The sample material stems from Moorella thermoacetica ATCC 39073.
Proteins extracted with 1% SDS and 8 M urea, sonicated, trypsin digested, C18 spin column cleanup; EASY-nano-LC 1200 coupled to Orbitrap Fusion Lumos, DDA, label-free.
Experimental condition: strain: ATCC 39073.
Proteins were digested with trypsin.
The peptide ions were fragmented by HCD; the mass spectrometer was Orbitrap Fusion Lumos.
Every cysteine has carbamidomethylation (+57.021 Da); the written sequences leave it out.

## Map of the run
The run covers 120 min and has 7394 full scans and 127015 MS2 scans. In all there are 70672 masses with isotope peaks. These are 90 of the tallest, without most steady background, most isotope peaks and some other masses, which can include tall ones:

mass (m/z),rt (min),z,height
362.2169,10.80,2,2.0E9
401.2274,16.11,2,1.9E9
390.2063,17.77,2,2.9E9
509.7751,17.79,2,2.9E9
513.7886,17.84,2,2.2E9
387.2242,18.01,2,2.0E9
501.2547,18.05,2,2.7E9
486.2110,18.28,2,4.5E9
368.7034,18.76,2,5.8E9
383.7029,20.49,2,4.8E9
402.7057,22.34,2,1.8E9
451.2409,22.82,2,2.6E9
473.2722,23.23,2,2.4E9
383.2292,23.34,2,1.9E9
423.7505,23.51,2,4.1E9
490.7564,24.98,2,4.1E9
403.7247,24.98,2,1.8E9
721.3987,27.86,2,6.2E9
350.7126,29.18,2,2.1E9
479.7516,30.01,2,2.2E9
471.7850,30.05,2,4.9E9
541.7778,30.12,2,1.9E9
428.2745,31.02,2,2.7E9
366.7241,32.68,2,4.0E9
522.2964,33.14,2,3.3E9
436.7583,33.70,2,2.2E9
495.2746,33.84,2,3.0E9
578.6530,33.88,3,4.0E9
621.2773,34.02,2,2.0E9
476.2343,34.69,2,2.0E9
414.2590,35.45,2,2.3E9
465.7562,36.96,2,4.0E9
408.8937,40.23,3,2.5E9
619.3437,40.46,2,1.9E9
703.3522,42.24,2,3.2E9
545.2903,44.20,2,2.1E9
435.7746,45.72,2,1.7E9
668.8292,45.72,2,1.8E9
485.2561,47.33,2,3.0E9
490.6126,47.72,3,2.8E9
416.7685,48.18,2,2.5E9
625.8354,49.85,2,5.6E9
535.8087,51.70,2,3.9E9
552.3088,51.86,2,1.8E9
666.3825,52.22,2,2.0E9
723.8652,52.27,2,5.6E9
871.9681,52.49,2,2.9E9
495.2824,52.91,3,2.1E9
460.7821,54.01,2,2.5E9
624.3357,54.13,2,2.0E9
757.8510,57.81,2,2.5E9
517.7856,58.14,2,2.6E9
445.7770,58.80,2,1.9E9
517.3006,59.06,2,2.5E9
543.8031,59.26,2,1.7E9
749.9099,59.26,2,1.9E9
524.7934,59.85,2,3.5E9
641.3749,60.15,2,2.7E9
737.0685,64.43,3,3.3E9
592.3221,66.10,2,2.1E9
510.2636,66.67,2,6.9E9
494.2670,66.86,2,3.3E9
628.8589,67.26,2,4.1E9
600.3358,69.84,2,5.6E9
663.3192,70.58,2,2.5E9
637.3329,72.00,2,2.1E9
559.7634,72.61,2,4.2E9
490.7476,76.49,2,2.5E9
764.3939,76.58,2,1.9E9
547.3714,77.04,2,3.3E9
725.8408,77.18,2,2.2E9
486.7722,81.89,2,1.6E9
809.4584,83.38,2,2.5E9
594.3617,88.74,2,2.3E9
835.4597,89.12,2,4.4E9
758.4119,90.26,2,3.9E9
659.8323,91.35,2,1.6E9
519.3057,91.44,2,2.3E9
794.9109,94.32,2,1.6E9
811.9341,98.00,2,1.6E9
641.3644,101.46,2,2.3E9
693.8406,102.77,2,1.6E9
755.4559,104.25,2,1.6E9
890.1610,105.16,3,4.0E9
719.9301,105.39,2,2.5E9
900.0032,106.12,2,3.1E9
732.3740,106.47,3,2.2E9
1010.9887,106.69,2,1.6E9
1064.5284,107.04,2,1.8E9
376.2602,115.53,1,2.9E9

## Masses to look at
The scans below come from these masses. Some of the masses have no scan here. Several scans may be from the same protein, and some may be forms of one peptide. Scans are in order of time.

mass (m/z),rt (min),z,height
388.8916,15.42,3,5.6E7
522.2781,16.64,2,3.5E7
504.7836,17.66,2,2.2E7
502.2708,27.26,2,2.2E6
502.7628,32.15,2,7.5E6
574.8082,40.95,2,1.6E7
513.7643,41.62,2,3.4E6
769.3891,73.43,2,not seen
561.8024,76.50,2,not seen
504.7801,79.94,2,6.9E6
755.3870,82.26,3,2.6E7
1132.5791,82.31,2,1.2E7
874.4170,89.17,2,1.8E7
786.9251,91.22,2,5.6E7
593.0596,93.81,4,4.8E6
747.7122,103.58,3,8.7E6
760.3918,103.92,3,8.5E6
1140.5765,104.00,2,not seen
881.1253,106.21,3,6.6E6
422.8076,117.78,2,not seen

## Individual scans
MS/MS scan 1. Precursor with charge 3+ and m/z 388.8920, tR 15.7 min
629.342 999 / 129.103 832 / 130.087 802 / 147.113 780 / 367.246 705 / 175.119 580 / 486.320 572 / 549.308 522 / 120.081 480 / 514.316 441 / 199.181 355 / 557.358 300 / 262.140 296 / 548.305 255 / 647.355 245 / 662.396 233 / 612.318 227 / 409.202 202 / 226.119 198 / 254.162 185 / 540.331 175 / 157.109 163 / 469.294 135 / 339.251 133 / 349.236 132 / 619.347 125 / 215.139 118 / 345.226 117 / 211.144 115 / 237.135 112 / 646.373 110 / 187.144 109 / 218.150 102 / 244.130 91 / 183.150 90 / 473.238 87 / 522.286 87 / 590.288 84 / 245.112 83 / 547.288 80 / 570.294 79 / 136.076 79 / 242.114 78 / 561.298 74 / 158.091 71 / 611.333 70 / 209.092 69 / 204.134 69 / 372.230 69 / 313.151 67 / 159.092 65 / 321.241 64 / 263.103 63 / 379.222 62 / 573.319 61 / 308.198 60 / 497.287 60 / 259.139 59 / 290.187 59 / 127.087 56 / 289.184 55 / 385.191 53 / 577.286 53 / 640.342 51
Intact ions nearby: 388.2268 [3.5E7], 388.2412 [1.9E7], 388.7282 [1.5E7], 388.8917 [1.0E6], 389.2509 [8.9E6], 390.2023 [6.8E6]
Sequence: RHLGLDQVAR [tentative, 55%] / other [tentative, 45%]
Peak annotations:
m/z 157.109: y1-H2O
m/z 158.091: y1-NH3
m/z 175.119: y1
m/z 289.184: b5++
m/z 345.226: y3
m/z 570.294: y5-H2O

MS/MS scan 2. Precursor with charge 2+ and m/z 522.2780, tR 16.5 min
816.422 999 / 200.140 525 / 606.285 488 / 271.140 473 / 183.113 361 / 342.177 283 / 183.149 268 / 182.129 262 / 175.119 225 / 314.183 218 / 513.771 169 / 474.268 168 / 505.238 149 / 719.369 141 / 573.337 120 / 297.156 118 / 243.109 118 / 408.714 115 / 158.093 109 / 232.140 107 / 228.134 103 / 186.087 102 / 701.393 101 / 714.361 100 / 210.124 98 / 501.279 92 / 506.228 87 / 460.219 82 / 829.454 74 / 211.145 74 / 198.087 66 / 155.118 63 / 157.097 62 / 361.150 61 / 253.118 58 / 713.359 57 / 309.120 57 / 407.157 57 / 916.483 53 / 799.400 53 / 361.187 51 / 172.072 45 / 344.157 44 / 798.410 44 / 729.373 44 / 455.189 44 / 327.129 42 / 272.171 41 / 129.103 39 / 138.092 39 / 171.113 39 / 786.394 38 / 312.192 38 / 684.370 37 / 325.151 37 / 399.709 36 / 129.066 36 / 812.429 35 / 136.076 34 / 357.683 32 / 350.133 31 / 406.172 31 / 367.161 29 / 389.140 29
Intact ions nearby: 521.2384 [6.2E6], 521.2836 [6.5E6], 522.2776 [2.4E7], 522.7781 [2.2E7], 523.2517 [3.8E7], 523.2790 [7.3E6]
Sequence: QVPITSQDR [firm, 99%]
Peak annotations:
m/z 158.093: y1-NH3
m/z 175.119: y1
m/z 183.149: PI-CO internal
m/z 200.140: a2
m/z 210.124: b2-H2O
m/z 211.145: PI internal
m/z 228.134: b2
m/z 312.192: PIT internal
m/z 399.709: y7-H2O++
m/z 408.714: y7++
m/z 505.238: y4
m/z 606.285: y5
m/z 719.369: y6
m/z 798.410: y7-H2O
m/z 799.400: y7-NH3
m/z 816.422: y7
Another precursor seems to contribute: QSQQVLEGR (2+), giving y2 232.140, b3 344.157, y4 474.268, y5 573.337, b6 684.370, y6 701.393, y7 829.454, y8 916.483

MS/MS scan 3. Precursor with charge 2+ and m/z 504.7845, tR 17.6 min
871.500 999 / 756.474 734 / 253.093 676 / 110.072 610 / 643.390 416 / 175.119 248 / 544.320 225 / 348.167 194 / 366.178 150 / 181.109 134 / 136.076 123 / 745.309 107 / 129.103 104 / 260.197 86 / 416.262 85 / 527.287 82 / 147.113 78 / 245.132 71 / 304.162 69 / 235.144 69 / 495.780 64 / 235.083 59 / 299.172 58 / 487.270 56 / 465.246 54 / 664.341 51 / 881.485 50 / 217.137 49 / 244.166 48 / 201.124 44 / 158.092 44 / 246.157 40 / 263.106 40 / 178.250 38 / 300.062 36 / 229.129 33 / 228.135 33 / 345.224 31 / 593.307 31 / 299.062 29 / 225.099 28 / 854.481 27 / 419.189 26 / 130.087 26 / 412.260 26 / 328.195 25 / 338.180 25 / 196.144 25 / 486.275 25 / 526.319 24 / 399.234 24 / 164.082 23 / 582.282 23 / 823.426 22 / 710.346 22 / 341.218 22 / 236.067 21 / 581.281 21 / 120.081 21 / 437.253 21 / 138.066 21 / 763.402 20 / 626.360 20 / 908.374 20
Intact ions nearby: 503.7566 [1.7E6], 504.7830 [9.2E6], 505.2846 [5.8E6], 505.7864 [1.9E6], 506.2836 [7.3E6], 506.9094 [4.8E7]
Sequence: HDIVQAVAR [firm, 99%]
Peak annotations:
m/z 110.072: imm(H)
m/z 158.092: y1-NH3
m/z 175.119: y1
m/z 225.099: a2
m/z 228.135: VQ internal
m/z 229.129: y2-NH3
m/z 235.083: b2-H2O
m/z 246.157: y2
m/z 253.093: b2
m/z 299.172: VQA internal
m/z 328.195: y3-NH3
m/z 338.180: a3
m/z 341.218: IVQ internal
m/z 345.224: y3
m/z 348.167: b3-H2O
m/z 366.178: b3
m/z 399.234: y4-NH3
m/z 416.262: y4
m/z 437.253: a4
m/z 465.246: b4
m/z 495.780: prec-H2O++
m/z 544.320: y5
m/z 593.307: b5
m/z 626.360: y6-NH3
m/z 643.390: y6
m/z 664.341: b6
m/z 756.474: y7
m/z 854.481: y8-NH3
m/z 871.500: y8

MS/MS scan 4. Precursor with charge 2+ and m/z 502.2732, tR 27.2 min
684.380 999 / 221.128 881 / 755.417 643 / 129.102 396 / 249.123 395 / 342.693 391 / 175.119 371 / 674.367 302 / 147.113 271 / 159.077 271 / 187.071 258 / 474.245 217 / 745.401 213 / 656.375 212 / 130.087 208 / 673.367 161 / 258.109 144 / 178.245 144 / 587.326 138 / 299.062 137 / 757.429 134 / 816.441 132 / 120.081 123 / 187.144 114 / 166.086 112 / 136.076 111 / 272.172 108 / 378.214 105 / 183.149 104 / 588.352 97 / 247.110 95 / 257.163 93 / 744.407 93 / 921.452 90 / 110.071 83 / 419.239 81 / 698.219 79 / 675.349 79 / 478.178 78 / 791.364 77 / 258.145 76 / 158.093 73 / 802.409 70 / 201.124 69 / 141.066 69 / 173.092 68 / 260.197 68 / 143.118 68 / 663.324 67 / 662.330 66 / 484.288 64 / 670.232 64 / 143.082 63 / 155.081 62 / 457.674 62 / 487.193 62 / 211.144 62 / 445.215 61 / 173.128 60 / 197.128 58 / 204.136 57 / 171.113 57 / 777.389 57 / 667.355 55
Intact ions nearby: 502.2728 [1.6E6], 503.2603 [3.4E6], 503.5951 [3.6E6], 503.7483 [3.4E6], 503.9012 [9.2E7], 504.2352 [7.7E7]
Sequence: TFAPINGQR [good, 90%]
Peak annotations:
m/z 120.081: imm(F)
m/z 158.093: y1-NH3
m/z 175.119: y1
m/z 183.149: PI-CO internal
m/z 211.144: PI internal
m/z 221.128: a2
m/z 249.123: b2
m/z 342.693: y6++
m/z 378.214: y7++
m/z 474.245: y4
m/z 587.326: y5
m/z 667.355: y6-NH3
m/z 684.380: y6
m/z 755.417: y7

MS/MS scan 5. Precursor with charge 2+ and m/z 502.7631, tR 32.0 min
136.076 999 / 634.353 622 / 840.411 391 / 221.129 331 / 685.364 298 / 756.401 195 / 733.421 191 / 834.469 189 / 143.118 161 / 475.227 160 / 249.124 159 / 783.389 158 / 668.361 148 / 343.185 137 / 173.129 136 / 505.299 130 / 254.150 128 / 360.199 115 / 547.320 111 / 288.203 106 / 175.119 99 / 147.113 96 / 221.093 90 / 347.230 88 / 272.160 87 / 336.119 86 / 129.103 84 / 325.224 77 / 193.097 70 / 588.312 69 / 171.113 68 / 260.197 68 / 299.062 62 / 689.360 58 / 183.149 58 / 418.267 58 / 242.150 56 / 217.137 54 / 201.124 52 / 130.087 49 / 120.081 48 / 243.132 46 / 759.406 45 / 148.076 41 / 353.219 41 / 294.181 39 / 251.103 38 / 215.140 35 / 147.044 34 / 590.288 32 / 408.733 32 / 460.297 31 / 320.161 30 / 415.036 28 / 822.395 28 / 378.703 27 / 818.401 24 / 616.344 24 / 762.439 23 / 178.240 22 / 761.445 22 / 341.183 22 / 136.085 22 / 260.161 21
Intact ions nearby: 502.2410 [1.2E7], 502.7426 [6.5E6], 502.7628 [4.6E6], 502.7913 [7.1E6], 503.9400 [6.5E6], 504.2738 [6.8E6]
Compared with scan 4, the neutral mass is about 0.98 Da heavier. Shared peaks include scan 4's b2 and y1. Moved by the same mass, divided by the ion's charge: scan 4's y4 to 475.227, y5 to 588.312, y6 to 685.364, y6++ to 343.185, y7 to 756.401.
Sequence: TFAPIN[Deamidated]GQR [firm, 99%]
Peak annotations:
m/z 120.081: imm(F)
m/z 175.119: y1
m/z 221.129: a2
m/z 249.124: b2
m/z 320.161: b3
m/z 343.185: y6++
m/z 360.199: y3
m/z 378.703: y7++
m/z 475.227: y4
m/z 588.312: y5
m/z 685.364: y6
m/z 756.401: y7

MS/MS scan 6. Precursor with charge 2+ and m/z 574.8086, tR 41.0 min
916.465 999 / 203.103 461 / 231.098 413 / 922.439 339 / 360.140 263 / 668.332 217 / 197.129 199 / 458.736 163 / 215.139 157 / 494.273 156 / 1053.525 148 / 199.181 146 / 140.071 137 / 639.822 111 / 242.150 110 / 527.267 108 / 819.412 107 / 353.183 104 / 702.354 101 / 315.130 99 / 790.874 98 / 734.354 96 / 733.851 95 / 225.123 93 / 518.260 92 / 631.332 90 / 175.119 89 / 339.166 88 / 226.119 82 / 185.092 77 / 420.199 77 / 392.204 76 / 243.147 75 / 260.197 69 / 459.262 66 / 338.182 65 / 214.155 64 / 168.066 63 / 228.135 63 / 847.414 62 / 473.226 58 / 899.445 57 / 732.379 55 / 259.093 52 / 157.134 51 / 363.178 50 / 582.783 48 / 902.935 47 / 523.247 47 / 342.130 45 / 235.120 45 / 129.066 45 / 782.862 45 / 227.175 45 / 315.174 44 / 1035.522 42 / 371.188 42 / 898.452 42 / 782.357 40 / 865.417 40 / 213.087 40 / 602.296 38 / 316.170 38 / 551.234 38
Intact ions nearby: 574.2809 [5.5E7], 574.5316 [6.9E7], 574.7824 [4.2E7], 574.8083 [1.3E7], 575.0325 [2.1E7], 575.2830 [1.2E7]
Sequence: LLGYQDGQVR [good, 90%]
Peak annotations:
m/z 175.119: y1
m/z 199.181: a2
m/z 227.175: b2
m/z 518.260: y9++
m/z 702.354: y6
m/z 847.414: y7-H2O
m/z 865.417: y7
m/z 922.439: y8
m/z 1035.522: y9
Another precursor seems to contribute: TEEIQLNMGPQHPSTHGVYR (4+), giving b2 231.098, y2 338.182, b3 360.140, b4 473.226, y4 494.273, y5 631.332, y6 732.379, y7 819.412, y8 916.465, y9 1053.525

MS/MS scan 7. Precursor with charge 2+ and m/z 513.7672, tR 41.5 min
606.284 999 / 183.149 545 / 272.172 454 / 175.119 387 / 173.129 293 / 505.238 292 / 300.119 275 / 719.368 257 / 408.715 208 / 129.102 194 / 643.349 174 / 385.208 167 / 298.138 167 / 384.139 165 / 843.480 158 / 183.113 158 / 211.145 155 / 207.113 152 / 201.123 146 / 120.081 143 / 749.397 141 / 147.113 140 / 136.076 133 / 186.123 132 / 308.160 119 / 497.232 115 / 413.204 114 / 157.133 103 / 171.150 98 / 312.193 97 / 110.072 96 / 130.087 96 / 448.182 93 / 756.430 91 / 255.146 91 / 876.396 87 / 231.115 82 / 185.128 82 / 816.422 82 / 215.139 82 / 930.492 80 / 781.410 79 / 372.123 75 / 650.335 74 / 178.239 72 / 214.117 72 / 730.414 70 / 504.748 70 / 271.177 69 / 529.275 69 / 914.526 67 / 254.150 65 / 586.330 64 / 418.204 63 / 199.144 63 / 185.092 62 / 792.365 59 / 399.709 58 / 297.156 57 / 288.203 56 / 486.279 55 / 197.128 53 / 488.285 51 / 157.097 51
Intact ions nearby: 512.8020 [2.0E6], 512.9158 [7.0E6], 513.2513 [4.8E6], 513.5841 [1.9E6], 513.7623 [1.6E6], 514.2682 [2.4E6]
Against scan 2, this peptide measures about 17.02 Da lighter. Shared peaks include that scan's y1, y4, y5, y6, y7 and y7++.
Sequence: [Gln->pyro-Glu]-QVPITSQDR [firm, 99%]
Peak annotations:
m/z 175.119: y1
m/z 183.113: a2
m/z 308.160: b3
m/z 312.193: PIT internal
m/z 399.709: y7-H2O++
m/z 408.715: y7++
m/z 418.204: y3
m/z 505.238: y4
m/z 606.284: y5
m/z 719.368: y6
m/z 816.422: y7

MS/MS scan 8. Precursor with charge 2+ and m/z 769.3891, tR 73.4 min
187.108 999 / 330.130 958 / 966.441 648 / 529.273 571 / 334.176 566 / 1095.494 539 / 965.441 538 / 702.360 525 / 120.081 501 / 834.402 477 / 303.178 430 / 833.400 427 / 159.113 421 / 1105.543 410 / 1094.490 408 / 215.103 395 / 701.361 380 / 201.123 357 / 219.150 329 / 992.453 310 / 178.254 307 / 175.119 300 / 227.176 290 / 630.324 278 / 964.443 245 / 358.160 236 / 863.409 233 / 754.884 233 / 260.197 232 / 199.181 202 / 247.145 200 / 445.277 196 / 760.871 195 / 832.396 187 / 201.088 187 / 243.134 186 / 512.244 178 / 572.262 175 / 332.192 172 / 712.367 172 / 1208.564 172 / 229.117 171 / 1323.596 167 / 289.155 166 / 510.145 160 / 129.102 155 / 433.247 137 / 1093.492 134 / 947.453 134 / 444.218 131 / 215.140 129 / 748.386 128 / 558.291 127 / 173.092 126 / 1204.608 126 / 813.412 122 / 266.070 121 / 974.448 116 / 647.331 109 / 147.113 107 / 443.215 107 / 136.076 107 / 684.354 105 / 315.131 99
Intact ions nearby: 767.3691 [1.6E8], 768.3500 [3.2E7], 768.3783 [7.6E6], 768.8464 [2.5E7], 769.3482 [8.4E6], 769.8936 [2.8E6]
Sequence: SVFVLEDTSDLNAK [firm, 99%]
Peak annotations:
m/z 120.081: imm(F)
m/z 129.102: y1-H2O
m/z 147.113: y1
m/z 159.113: a2
m/z 187.108: b2
m/z 201.123: y2-NH3
m/z 332.192: y3
m/z 334.176: b3
m/z 358.160: LED internal
m/z 433.247: b4
m/z 445.277: y4
m/z 647.331: y6
m/z 748.386: y7
m/z 760.871: prec-NH3++
m/z 863.409: y8
m/z 974.448: y9-H2O
m/z 992.453: y9
m/z 1093.492: b10
m/z 1105.543: y10
m/z 1204.608: y11

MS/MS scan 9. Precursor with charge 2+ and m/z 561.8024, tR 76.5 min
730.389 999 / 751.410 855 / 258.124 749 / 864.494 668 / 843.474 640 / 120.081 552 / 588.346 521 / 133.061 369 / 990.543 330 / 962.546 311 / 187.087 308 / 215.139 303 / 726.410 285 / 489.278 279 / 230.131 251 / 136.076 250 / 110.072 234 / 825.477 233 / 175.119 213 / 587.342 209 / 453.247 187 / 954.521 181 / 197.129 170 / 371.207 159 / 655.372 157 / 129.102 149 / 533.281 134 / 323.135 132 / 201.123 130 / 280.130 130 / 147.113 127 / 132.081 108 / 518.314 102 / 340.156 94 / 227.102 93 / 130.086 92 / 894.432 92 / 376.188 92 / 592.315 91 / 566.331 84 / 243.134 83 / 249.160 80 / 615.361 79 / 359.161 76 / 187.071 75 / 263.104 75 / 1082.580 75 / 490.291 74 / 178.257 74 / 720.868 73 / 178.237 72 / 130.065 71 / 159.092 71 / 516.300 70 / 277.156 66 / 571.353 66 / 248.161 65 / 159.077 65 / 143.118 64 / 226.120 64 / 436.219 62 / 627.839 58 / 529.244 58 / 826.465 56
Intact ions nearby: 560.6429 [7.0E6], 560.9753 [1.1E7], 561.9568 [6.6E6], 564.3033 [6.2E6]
Sequence: RPVYVDLFN [firm, 99%]
Peak annotations:
m/z 120.081: imm(F)
m/z 133.061: y1
m/z 136.076: imm(Y)
m/z 263.104: y2-NH3
m/z 280.130: y2
m/z 376.188: y3-NH3
m/z 615.361: b5
m/z 730.389: b6
m/z 843.474: b7
m/z 962.546: a8
m/z 990.543: b8

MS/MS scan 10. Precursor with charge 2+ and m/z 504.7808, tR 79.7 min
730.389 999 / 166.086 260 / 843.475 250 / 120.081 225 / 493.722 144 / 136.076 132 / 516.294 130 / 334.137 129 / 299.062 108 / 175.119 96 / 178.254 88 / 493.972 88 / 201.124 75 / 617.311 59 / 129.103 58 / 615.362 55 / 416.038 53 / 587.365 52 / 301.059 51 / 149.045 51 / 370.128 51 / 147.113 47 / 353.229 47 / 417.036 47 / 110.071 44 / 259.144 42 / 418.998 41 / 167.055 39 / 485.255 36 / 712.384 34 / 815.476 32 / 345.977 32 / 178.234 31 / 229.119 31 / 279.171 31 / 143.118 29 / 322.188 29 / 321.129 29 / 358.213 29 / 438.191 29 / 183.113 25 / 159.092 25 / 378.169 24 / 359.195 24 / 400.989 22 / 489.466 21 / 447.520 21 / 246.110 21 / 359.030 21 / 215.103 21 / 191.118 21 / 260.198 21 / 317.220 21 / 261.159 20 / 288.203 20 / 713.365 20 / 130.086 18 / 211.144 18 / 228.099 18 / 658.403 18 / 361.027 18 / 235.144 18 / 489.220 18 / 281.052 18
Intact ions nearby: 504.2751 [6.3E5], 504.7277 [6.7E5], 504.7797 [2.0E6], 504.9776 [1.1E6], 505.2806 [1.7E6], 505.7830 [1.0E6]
Relative to scan 9, the neutral mass is about 114.04 Da lighter. Recurring here: scan 9's b5, b6 and b7. Shifted by that mass: that scan's y2 to 166.086 (y1 here).
Sequence: RPVYVDLF [firm, 98%]
Peak annotations:
m/z 120.081: imm(F)
m/z 136.076: imm(Y)
m/z 166.086: y1
m/z 201.124: DL-CO internal
m/z 215.103: VD internal
m/z 229.119: DL internal
m/z 261.159: y2-H2O
m/z 279.171: y2
m/z 353.229: b3
m/z 378.169: YVD internal
m/z 516.294: b4
m/z 587.365: a5
m/z 615.362: b5
m/z 712.384: b6-H2O
m/z 713.365: b6-NH3
m/z 730.389: b6
m/z 815.476: a7
m/z 843.475: b7

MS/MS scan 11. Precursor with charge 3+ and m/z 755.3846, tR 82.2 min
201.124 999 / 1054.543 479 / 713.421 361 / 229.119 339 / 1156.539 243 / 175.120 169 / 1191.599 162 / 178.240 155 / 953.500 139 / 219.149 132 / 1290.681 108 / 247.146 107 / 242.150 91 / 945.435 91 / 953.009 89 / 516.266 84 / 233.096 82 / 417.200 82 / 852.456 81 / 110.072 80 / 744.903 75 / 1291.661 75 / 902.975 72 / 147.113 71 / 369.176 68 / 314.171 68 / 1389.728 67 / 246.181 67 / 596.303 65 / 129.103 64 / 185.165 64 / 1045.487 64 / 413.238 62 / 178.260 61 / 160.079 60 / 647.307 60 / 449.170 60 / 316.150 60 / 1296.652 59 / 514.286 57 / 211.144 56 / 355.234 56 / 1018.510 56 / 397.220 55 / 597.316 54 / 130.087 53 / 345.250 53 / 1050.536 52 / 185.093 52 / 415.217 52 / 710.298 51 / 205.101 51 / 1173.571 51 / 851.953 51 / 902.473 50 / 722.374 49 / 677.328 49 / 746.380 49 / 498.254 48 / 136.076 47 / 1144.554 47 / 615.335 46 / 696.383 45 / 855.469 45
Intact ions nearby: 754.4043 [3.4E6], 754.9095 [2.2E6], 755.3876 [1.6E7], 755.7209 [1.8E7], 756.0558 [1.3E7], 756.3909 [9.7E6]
Sequence: DIMTTDVVVVHPEDPVGDVVK [firm, 99%]
Peak annotations:
m/z 110.072: imm(H)
m/z 129.103: y1-H2O
m/z 130.087: y1-NH3
m/z 147.113: y1
m/z 201.124: a2
m/z 205.101: MT-CO internal
m/z 229.119: b2
m/z 233.096: MT internal
m/z 246.181: y2
m/z 314.171: DVV internal
m/z 316.150: TDV internal
m/z 345.250: y3
m/z 369.176: DPVG internal
m/z 413.238: DVVV internal
m/z 415.217: TDVV internal
m/z 417.200: TTDV internal
m/z 449.170: MTTD internal
m/z 596.303: y11++
m/z 713.421: y7
m/z 744.903: y14++
m/z 851.953: y16++
m/z 852.456: y16++ M+1
m/z 902.473: y17++
m/z 902.975: y17++ M+1
m/z 953.009: y18++
m/z 1054.543: y10
m/z 1191.599: y11
m/z 1290.681: y12
m/z 1389.728: y13

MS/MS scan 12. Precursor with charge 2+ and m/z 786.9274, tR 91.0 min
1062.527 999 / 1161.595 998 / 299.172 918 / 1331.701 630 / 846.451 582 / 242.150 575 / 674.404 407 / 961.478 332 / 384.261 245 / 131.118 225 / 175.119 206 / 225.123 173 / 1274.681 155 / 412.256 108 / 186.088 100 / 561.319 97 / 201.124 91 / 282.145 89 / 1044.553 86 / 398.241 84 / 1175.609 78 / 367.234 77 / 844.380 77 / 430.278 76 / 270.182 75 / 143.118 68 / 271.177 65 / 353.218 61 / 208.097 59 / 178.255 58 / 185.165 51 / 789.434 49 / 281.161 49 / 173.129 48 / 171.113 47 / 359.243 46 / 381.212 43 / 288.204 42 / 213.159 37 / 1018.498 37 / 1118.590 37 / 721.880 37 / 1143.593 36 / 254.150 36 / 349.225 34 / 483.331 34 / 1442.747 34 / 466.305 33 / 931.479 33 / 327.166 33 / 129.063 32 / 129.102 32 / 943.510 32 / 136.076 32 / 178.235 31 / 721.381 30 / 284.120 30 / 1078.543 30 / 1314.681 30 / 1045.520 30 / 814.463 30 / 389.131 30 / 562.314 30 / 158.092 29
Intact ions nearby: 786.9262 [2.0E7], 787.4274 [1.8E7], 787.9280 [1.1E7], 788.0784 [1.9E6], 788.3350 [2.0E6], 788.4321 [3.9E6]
Sequence: LQGIVTDGDIMAAIR [firm, 99%]
Peak annotations:
m/z 143.118: GI-CO internal
m/z 158.092: y1-NH3
m/z 171.113: GI internal
m/z 173.129: VT-CO internal
m/z 175.119: y1
m/z 185.165: IV-CO internal
m/z 186.088: QG internal
m/z 201.124: VT internal
m/z 213.159: IV internal
m/z 225.123: b2-NH3
m/z 242.150: b2
m/z 270.182: GIV internal
m/z 271.177: a3
m/z 281.161: b3-H2O
m/z 282.145: b3-NH3
m/z 288.204: y2
m/z 299.172: b3
m/z 359.243: y3
m/z 384.261: a4
m/z 389.131: TDGD internal
m/z 398.241: QGIV internal
m/z 412.256: b4
m/z 430.278: y4
m/z 561.319: y5
m/z 674.404: y6
m/z 721.381: y14-H2O++
m/z 721.880: y14-H2O++ M+1
m/z 789.434: y7
m/z 846.451: y8
m/z 961.478: y9
m/z 1062.527: y10
m/z 1161.595: y11
m/z 1274.681: y12
m/z 1314.681: y13-NH3
m/z 1331.701: y13

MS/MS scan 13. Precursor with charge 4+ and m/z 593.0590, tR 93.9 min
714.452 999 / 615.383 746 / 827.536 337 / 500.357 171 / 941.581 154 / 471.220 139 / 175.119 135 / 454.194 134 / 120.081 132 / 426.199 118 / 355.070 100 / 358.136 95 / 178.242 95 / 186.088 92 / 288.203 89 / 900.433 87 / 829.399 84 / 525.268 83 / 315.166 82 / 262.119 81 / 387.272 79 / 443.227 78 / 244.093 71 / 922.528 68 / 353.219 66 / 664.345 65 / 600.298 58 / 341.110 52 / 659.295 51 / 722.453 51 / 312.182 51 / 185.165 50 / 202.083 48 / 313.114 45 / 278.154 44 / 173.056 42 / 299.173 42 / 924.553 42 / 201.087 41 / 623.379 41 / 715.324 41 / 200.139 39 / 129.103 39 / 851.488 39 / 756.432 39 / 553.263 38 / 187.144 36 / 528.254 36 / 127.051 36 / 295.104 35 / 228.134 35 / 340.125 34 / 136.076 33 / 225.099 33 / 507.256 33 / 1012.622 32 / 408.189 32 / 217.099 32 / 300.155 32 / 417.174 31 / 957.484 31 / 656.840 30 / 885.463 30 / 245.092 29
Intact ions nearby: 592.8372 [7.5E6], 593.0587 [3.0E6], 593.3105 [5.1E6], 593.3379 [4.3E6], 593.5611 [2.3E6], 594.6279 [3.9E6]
Sequence: KVITANEEATIAEVAGLMTDHR [good, 90%]
Peak annotations:
m/z 175.119: y1
m/z 312.182: y2
m/z 528.254: y4
m/z 600.298: y11++
m/z 656.840: y12++
m/z 659.295: y5
m/z 756.432: b7
m/z 829.399: y7
m/z 885.463: b8
m/z 900.433: y8
Another precursor seems to contribute: GDANLVDLVLR (2+), giving b2 173.056, b3 244.093, y2 288.203, b4 358.136, y3 387.272, b5 471.220, y4 500.357, y5 615.383, y6 714.452, y7 827.536, y8 941.581, y9 1012.622

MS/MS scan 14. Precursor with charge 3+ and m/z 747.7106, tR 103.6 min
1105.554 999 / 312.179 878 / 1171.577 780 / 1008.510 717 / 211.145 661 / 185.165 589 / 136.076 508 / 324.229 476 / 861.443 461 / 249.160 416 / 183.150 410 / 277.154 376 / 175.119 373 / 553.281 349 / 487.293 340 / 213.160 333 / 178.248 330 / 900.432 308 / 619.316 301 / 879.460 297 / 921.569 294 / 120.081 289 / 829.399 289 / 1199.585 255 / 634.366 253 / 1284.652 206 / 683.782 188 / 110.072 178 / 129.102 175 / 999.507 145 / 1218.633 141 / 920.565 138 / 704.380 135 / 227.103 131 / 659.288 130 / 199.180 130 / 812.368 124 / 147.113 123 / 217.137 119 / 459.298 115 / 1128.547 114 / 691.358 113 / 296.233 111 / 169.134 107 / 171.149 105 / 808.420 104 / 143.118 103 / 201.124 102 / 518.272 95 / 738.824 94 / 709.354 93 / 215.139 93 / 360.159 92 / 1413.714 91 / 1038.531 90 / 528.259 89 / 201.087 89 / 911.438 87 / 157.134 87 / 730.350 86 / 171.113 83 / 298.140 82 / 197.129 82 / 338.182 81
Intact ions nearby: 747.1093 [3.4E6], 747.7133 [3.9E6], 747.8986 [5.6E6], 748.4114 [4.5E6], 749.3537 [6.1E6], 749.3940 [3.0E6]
Relative to scan 13, the neutral mass is about 128.10 Da lighter. Shared peaks include scan 13's y1, y2, y4, y5, y7 and y8.
Sequence: VITANEEATIAEVAGLMTDHR [firm, 99%]
Peak annotations:
m/z 110.072: imm(H)
m/z 175.119: y1
m/z 185.165: a2
m/z 213.160: b2
m/z 312.179: y2
m/z 528.259: y4
m/z 659.288: y5
m/z 812.368: y7-NH3
m/z 829.399: y7
m/z 900.432: y8
m/z 911.438: b9-H2O
m/z 999.507: y9
m/z 1128.547: y10
m/z 1199.585: y11
m/z 1413.714: y13
Another precursor seems to contribute: YLLPEAVEEYIR (2+), giving b2 277.154, b4 487.293, y5 709.354, y6 808.420, y7 879.460, y9 1105.554, y10 1218.633

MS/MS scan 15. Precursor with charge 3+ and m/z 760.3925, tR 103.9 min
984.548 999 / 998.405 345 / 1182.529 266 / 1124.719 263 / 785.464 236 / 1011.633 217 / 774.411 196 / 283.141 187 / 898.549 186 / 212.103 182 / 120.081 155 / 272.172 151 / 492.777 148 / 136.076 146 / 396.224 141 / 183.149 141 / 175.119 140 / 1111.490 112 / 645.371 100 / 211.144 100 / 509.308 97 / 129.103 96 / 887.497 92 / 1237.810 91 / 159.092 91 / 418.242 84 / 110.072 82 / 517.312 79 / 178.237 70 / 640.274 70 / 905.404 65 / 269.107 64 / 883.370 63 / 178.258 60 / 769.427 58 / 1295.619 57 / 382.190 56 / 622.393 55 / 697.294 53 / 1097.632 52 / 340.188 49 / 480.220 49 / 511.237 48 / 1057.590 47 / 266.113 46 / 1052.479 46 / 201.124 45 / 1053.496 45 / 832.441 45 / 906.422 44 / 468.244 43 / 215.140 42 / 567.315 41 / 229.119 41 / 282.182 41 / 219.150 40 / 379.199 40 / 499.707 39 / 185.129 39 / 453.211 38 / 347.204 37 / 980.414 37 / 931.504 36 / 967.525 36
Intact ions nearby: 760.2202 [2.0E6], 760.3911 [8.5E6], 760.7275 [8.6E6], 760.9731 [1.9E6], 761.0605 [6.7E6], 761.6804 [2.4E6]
Sequence: MHLEEGWDLAIPLEQVATAR [firm, 99%]
Peak annotations:
m/z 110.072: imm(H)
m/z 159.092: imm(W)
m/z 175.119: y1
m/z 183.149: IP-CO internal
m/z 185.129: LA internal
m/z 201.124: DL-CO internal
m/z 211.144: IP internal
m/z 229.119: DL internal
m/z 269.107: b2
m/z 282.182: AIP internal
m/z 340.188: PLE internal
m/z 347.204: y3
m/z 379.199: y7-NH3++
m/z 382.190: b3
m/z 418.242: y4
m/z 468.244: PLEQ internal
m/z 492.777: y9++
m/z 499.707: b8++
m/z 511.237: b4
m/z 517.312: y5
m/z 567.315: PLEQV internal
m/z 640.274: b5
m/z 645.371: y6
m/z 697.294: b6
m/z 774.411: y7
m/z 883.370: b7
m/z 887.497: y8
m/z 967.525: y9-NH3
m/z 984.548: y9
m/z 998.405: b8
m/z 1097.632: y10
m/z 1111.490: b9
m/z 1182.529: b10
m/z 1295.619: b11
Another precursor seems to contribute: NPAIIIIGQVVNLR (2+), giving b2 212.103, b3 283.141, b4 396.224, b5 509.308, b6 622.393, y7 785.464, y8 898.549, y9 1011.633, y10 1124.719

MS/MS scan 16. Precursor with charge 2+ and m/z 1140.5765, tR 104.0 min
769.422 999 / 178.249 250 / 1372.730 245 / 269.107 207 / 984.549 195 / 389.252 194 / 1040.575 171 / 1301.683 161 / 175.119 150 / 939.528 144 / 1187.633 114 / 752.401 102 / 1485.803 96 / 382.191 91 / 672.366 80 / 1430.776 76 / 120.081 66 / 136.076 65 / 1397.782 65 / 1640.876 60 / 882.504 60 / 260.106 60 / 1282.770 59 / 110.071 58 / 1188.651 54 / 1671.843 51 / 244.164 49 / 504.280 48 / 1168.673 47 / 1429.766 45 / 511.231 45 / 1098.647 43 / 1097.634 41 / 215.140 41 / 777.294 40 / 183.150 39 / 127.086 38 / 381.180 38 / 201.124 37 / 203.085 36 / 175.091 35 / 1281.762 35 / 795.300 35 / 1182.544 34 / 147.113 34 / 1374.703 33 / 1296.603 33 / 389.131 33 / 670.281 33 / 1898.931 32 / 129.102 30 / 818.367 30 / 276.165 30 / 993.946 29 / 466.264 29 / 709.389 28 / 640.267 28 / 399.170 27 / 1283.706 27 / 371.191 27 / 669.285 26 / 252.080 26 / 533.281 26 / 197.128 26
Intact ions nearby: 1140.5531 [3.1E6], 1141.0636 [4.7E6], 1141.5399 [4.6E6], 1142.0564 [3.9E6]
Sequence: MHLEEGWDLAIPLEQVATAR via the M+1 peak [good, 90%]
Peak annotations:
m/z 110.071: imm(H)
m/z 175.119: y1
m/z 269.107: b2
m/z 382.191: b3
m/z 511.231: b4
m/z 984.549: y9
m/z 1097.634: y10
m/z 1098.647: y10 M+1
m/z 1168.673: y11
m/z 1281.762: y12
m/z 1282.770: y12 M+1

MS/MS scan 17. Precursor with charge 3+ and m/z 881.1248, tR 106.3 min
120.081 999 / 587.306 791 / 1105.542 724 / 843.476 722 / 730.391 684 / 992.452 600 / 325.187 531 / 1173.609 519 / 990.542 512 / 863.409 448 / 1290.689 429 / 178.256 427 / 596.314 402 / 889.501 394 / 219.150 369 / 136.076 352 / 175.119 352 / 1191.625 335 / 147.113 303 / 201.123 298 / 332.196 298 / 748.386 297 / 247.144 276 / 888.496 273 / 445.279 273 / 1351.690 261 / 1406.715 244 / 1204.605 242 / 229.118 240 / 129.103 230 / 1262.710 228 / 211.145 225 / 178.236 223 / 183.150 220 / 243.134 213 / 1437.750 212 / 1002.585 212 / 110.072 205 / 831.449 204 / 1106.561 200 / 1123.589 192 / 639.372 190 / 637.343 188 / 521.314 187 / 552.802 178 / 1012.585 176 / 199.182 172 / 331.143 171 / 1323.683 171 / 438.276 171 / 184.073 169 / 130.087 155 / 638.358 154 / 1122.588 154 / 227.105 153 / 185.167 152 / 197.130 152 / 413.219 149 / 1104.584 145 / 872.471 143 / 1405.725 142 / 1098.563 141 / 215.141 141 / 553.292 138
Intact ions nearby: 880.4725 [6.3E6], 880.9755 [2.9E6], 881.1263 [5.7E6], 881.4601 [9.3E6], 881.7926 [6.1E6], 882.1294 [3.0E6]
Against scan 8, this peptide measures about 1103.59 Da heavier. The peaks in common include that scan's y1, y3, y4, y7, y8, y9, y10 and y11. Moved by the same mass: that scan's b2 to 1290.689 (b11 here), b3 to 1437.750 (b12 here).
Sequence: RPVYVDLFNSVFVLEDTSDLNAK [firm, 99%]
Peak annotations:
m/z 120.081: imm(F)
m/z 129.103: y1-H2O
m/z 130.087: y1-NH3
m/z 136.076: imm(Y)
m/z 147.113: y1
m/z 197.130: PV internal
m/z 201.123: y2-NH3
m/z 215.141: LE-CO internal
m/z 219.150: VF-CO internal
m/z 229.118: DL internal
m/z 243.134: LE internal
m/z 247.144: VF internal
m/z 332.196: y3
m/z 445.279: y4
m/z 552.802: b9++
m/z 587.306: b10-H2O++
m/z 596.314: b10++
m/z 637.343: b11-NH3++
m/z 730.391: b6
m/z 748.386: y7
m/z 843.476: b7
m/z 863.409: y8
m/z 990.542: b8
m/z 992.452: y9
m/z 1104.584: b9
m/z 1105.542: y10
m/z 1173.609: b10-H2O
m/z 1191.625: b10
m/z 1204.605: y11
m/z 1290.689: b11
m/z 1351.690: y12
m/z 1437.750: b12

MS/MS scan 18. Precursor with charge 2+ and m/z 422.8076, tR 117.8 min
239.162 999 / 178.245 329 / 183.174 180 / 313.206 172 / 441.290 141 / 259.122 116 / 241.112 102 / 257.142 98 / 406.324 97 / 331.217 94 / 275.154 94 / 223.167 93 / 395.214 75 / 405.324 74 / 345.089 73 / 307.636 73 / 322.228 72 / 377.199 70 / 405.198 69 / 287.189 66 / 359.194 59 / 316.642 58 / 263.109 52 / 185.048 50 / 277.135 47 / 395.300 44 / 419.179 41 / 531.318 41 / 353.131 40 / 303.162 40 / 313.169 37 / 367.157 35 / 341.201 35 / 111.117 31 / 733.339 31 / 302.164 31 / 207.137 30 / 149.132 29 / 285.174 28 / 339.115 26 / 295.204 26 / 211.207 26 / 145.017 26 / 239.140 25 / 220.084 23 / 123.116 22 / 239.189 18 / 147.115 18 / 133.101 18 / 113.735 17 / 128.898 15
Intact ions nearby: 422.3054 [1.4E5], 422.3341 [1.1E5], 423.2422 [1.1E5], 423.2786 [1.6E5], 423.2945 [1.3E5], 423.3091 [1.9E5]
Sequence: not identified

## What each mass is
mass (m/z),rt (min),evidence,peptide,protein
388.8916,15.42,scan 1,RHLGLDQVAR (uncertain),-
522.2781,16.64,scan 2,QVPITSQDR,Putative signal transduction protein with CBS domains (Q2RJE1)
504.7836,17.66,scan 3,HDIVQAVAR,Putative signal transduction protein with CBS domains (Q2RJE1)
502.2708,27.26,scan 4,TFAPINGQR,rimP
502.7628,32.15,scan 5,TFAPIN[Deamidated]GQR,rimP
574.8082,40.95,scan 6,LLGYQDGQVR,rimP
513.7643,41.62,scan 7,[Gln->pyro-Glu]-QVPITSQDR,Putative signal transduction protein with CBS domains (Q2RJE1)
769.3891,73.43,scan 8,SVFVLEDTSDLNAK,Putative signal transduction protein with CBS domains (Q2RJE1)
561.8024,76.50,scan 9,RPVYVDLFN,Putative signal transduction protein with CBS domains (Q2RJE1)
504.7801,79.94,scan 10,RPVYVDLF,Putative signal transduction protein with CBS domains (Q2RJE1)
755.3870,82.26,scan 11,DIMTTDVVVVHPEDPVGDVVK,Putative signal transduction protein with CBS domains (Q2RJE1)
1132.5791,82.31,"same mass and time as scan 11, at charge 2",DIMTTDVVVVHPEDPVGDVVK,Putative signal transduction protein with CBS domains (Q2RJE1)
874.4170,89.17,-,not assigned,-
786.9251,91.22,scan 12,LQGIVTDGDIMAAIR,Putative signal transduction protein with CBS domains (Q2RJE1)
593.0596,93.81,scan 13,KVITANEEATIAEVAGLMTDHR,Putative signal transduction protein with CBS domains (Q2RJE1)
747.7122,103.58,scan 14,VITANEEATIAEVAGLMTDHR,Putative signal transduction protein with CBS domains (Q2RJE1)
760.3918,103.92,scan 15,MHLEEGWDLAIPLEQVATAR,rimP
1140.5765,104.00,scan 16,MHLEEGWDLAIPLEQVATAR via the M+1 peak,rimP
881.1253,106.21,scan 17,RPVYVDLFNSVFVLEDTSDLNAK,Putative signal transduction protein with CBS domains (Q2RJE1)
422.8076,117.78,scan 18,not assigned,-

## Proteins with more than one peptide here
- Scans 2, 3, 7, 8, 9, 10, 11, 12, 13, 14 and 17: 10 peptides of Putative signal transduction protein with CBS domains (Moth_1134, Q2RJE1). These scans cover residues 6-26, 45-59, 62-84, 100-121, 124-132 and 140-148 of its 151 residues.
- Scans 4, 5, 6, 15 and 16: 3 peptides of Ribosome maturation factor RimP (rimP, Q2RJM9). These scans cover residues 104-112 and 118-147 of its 158 residues.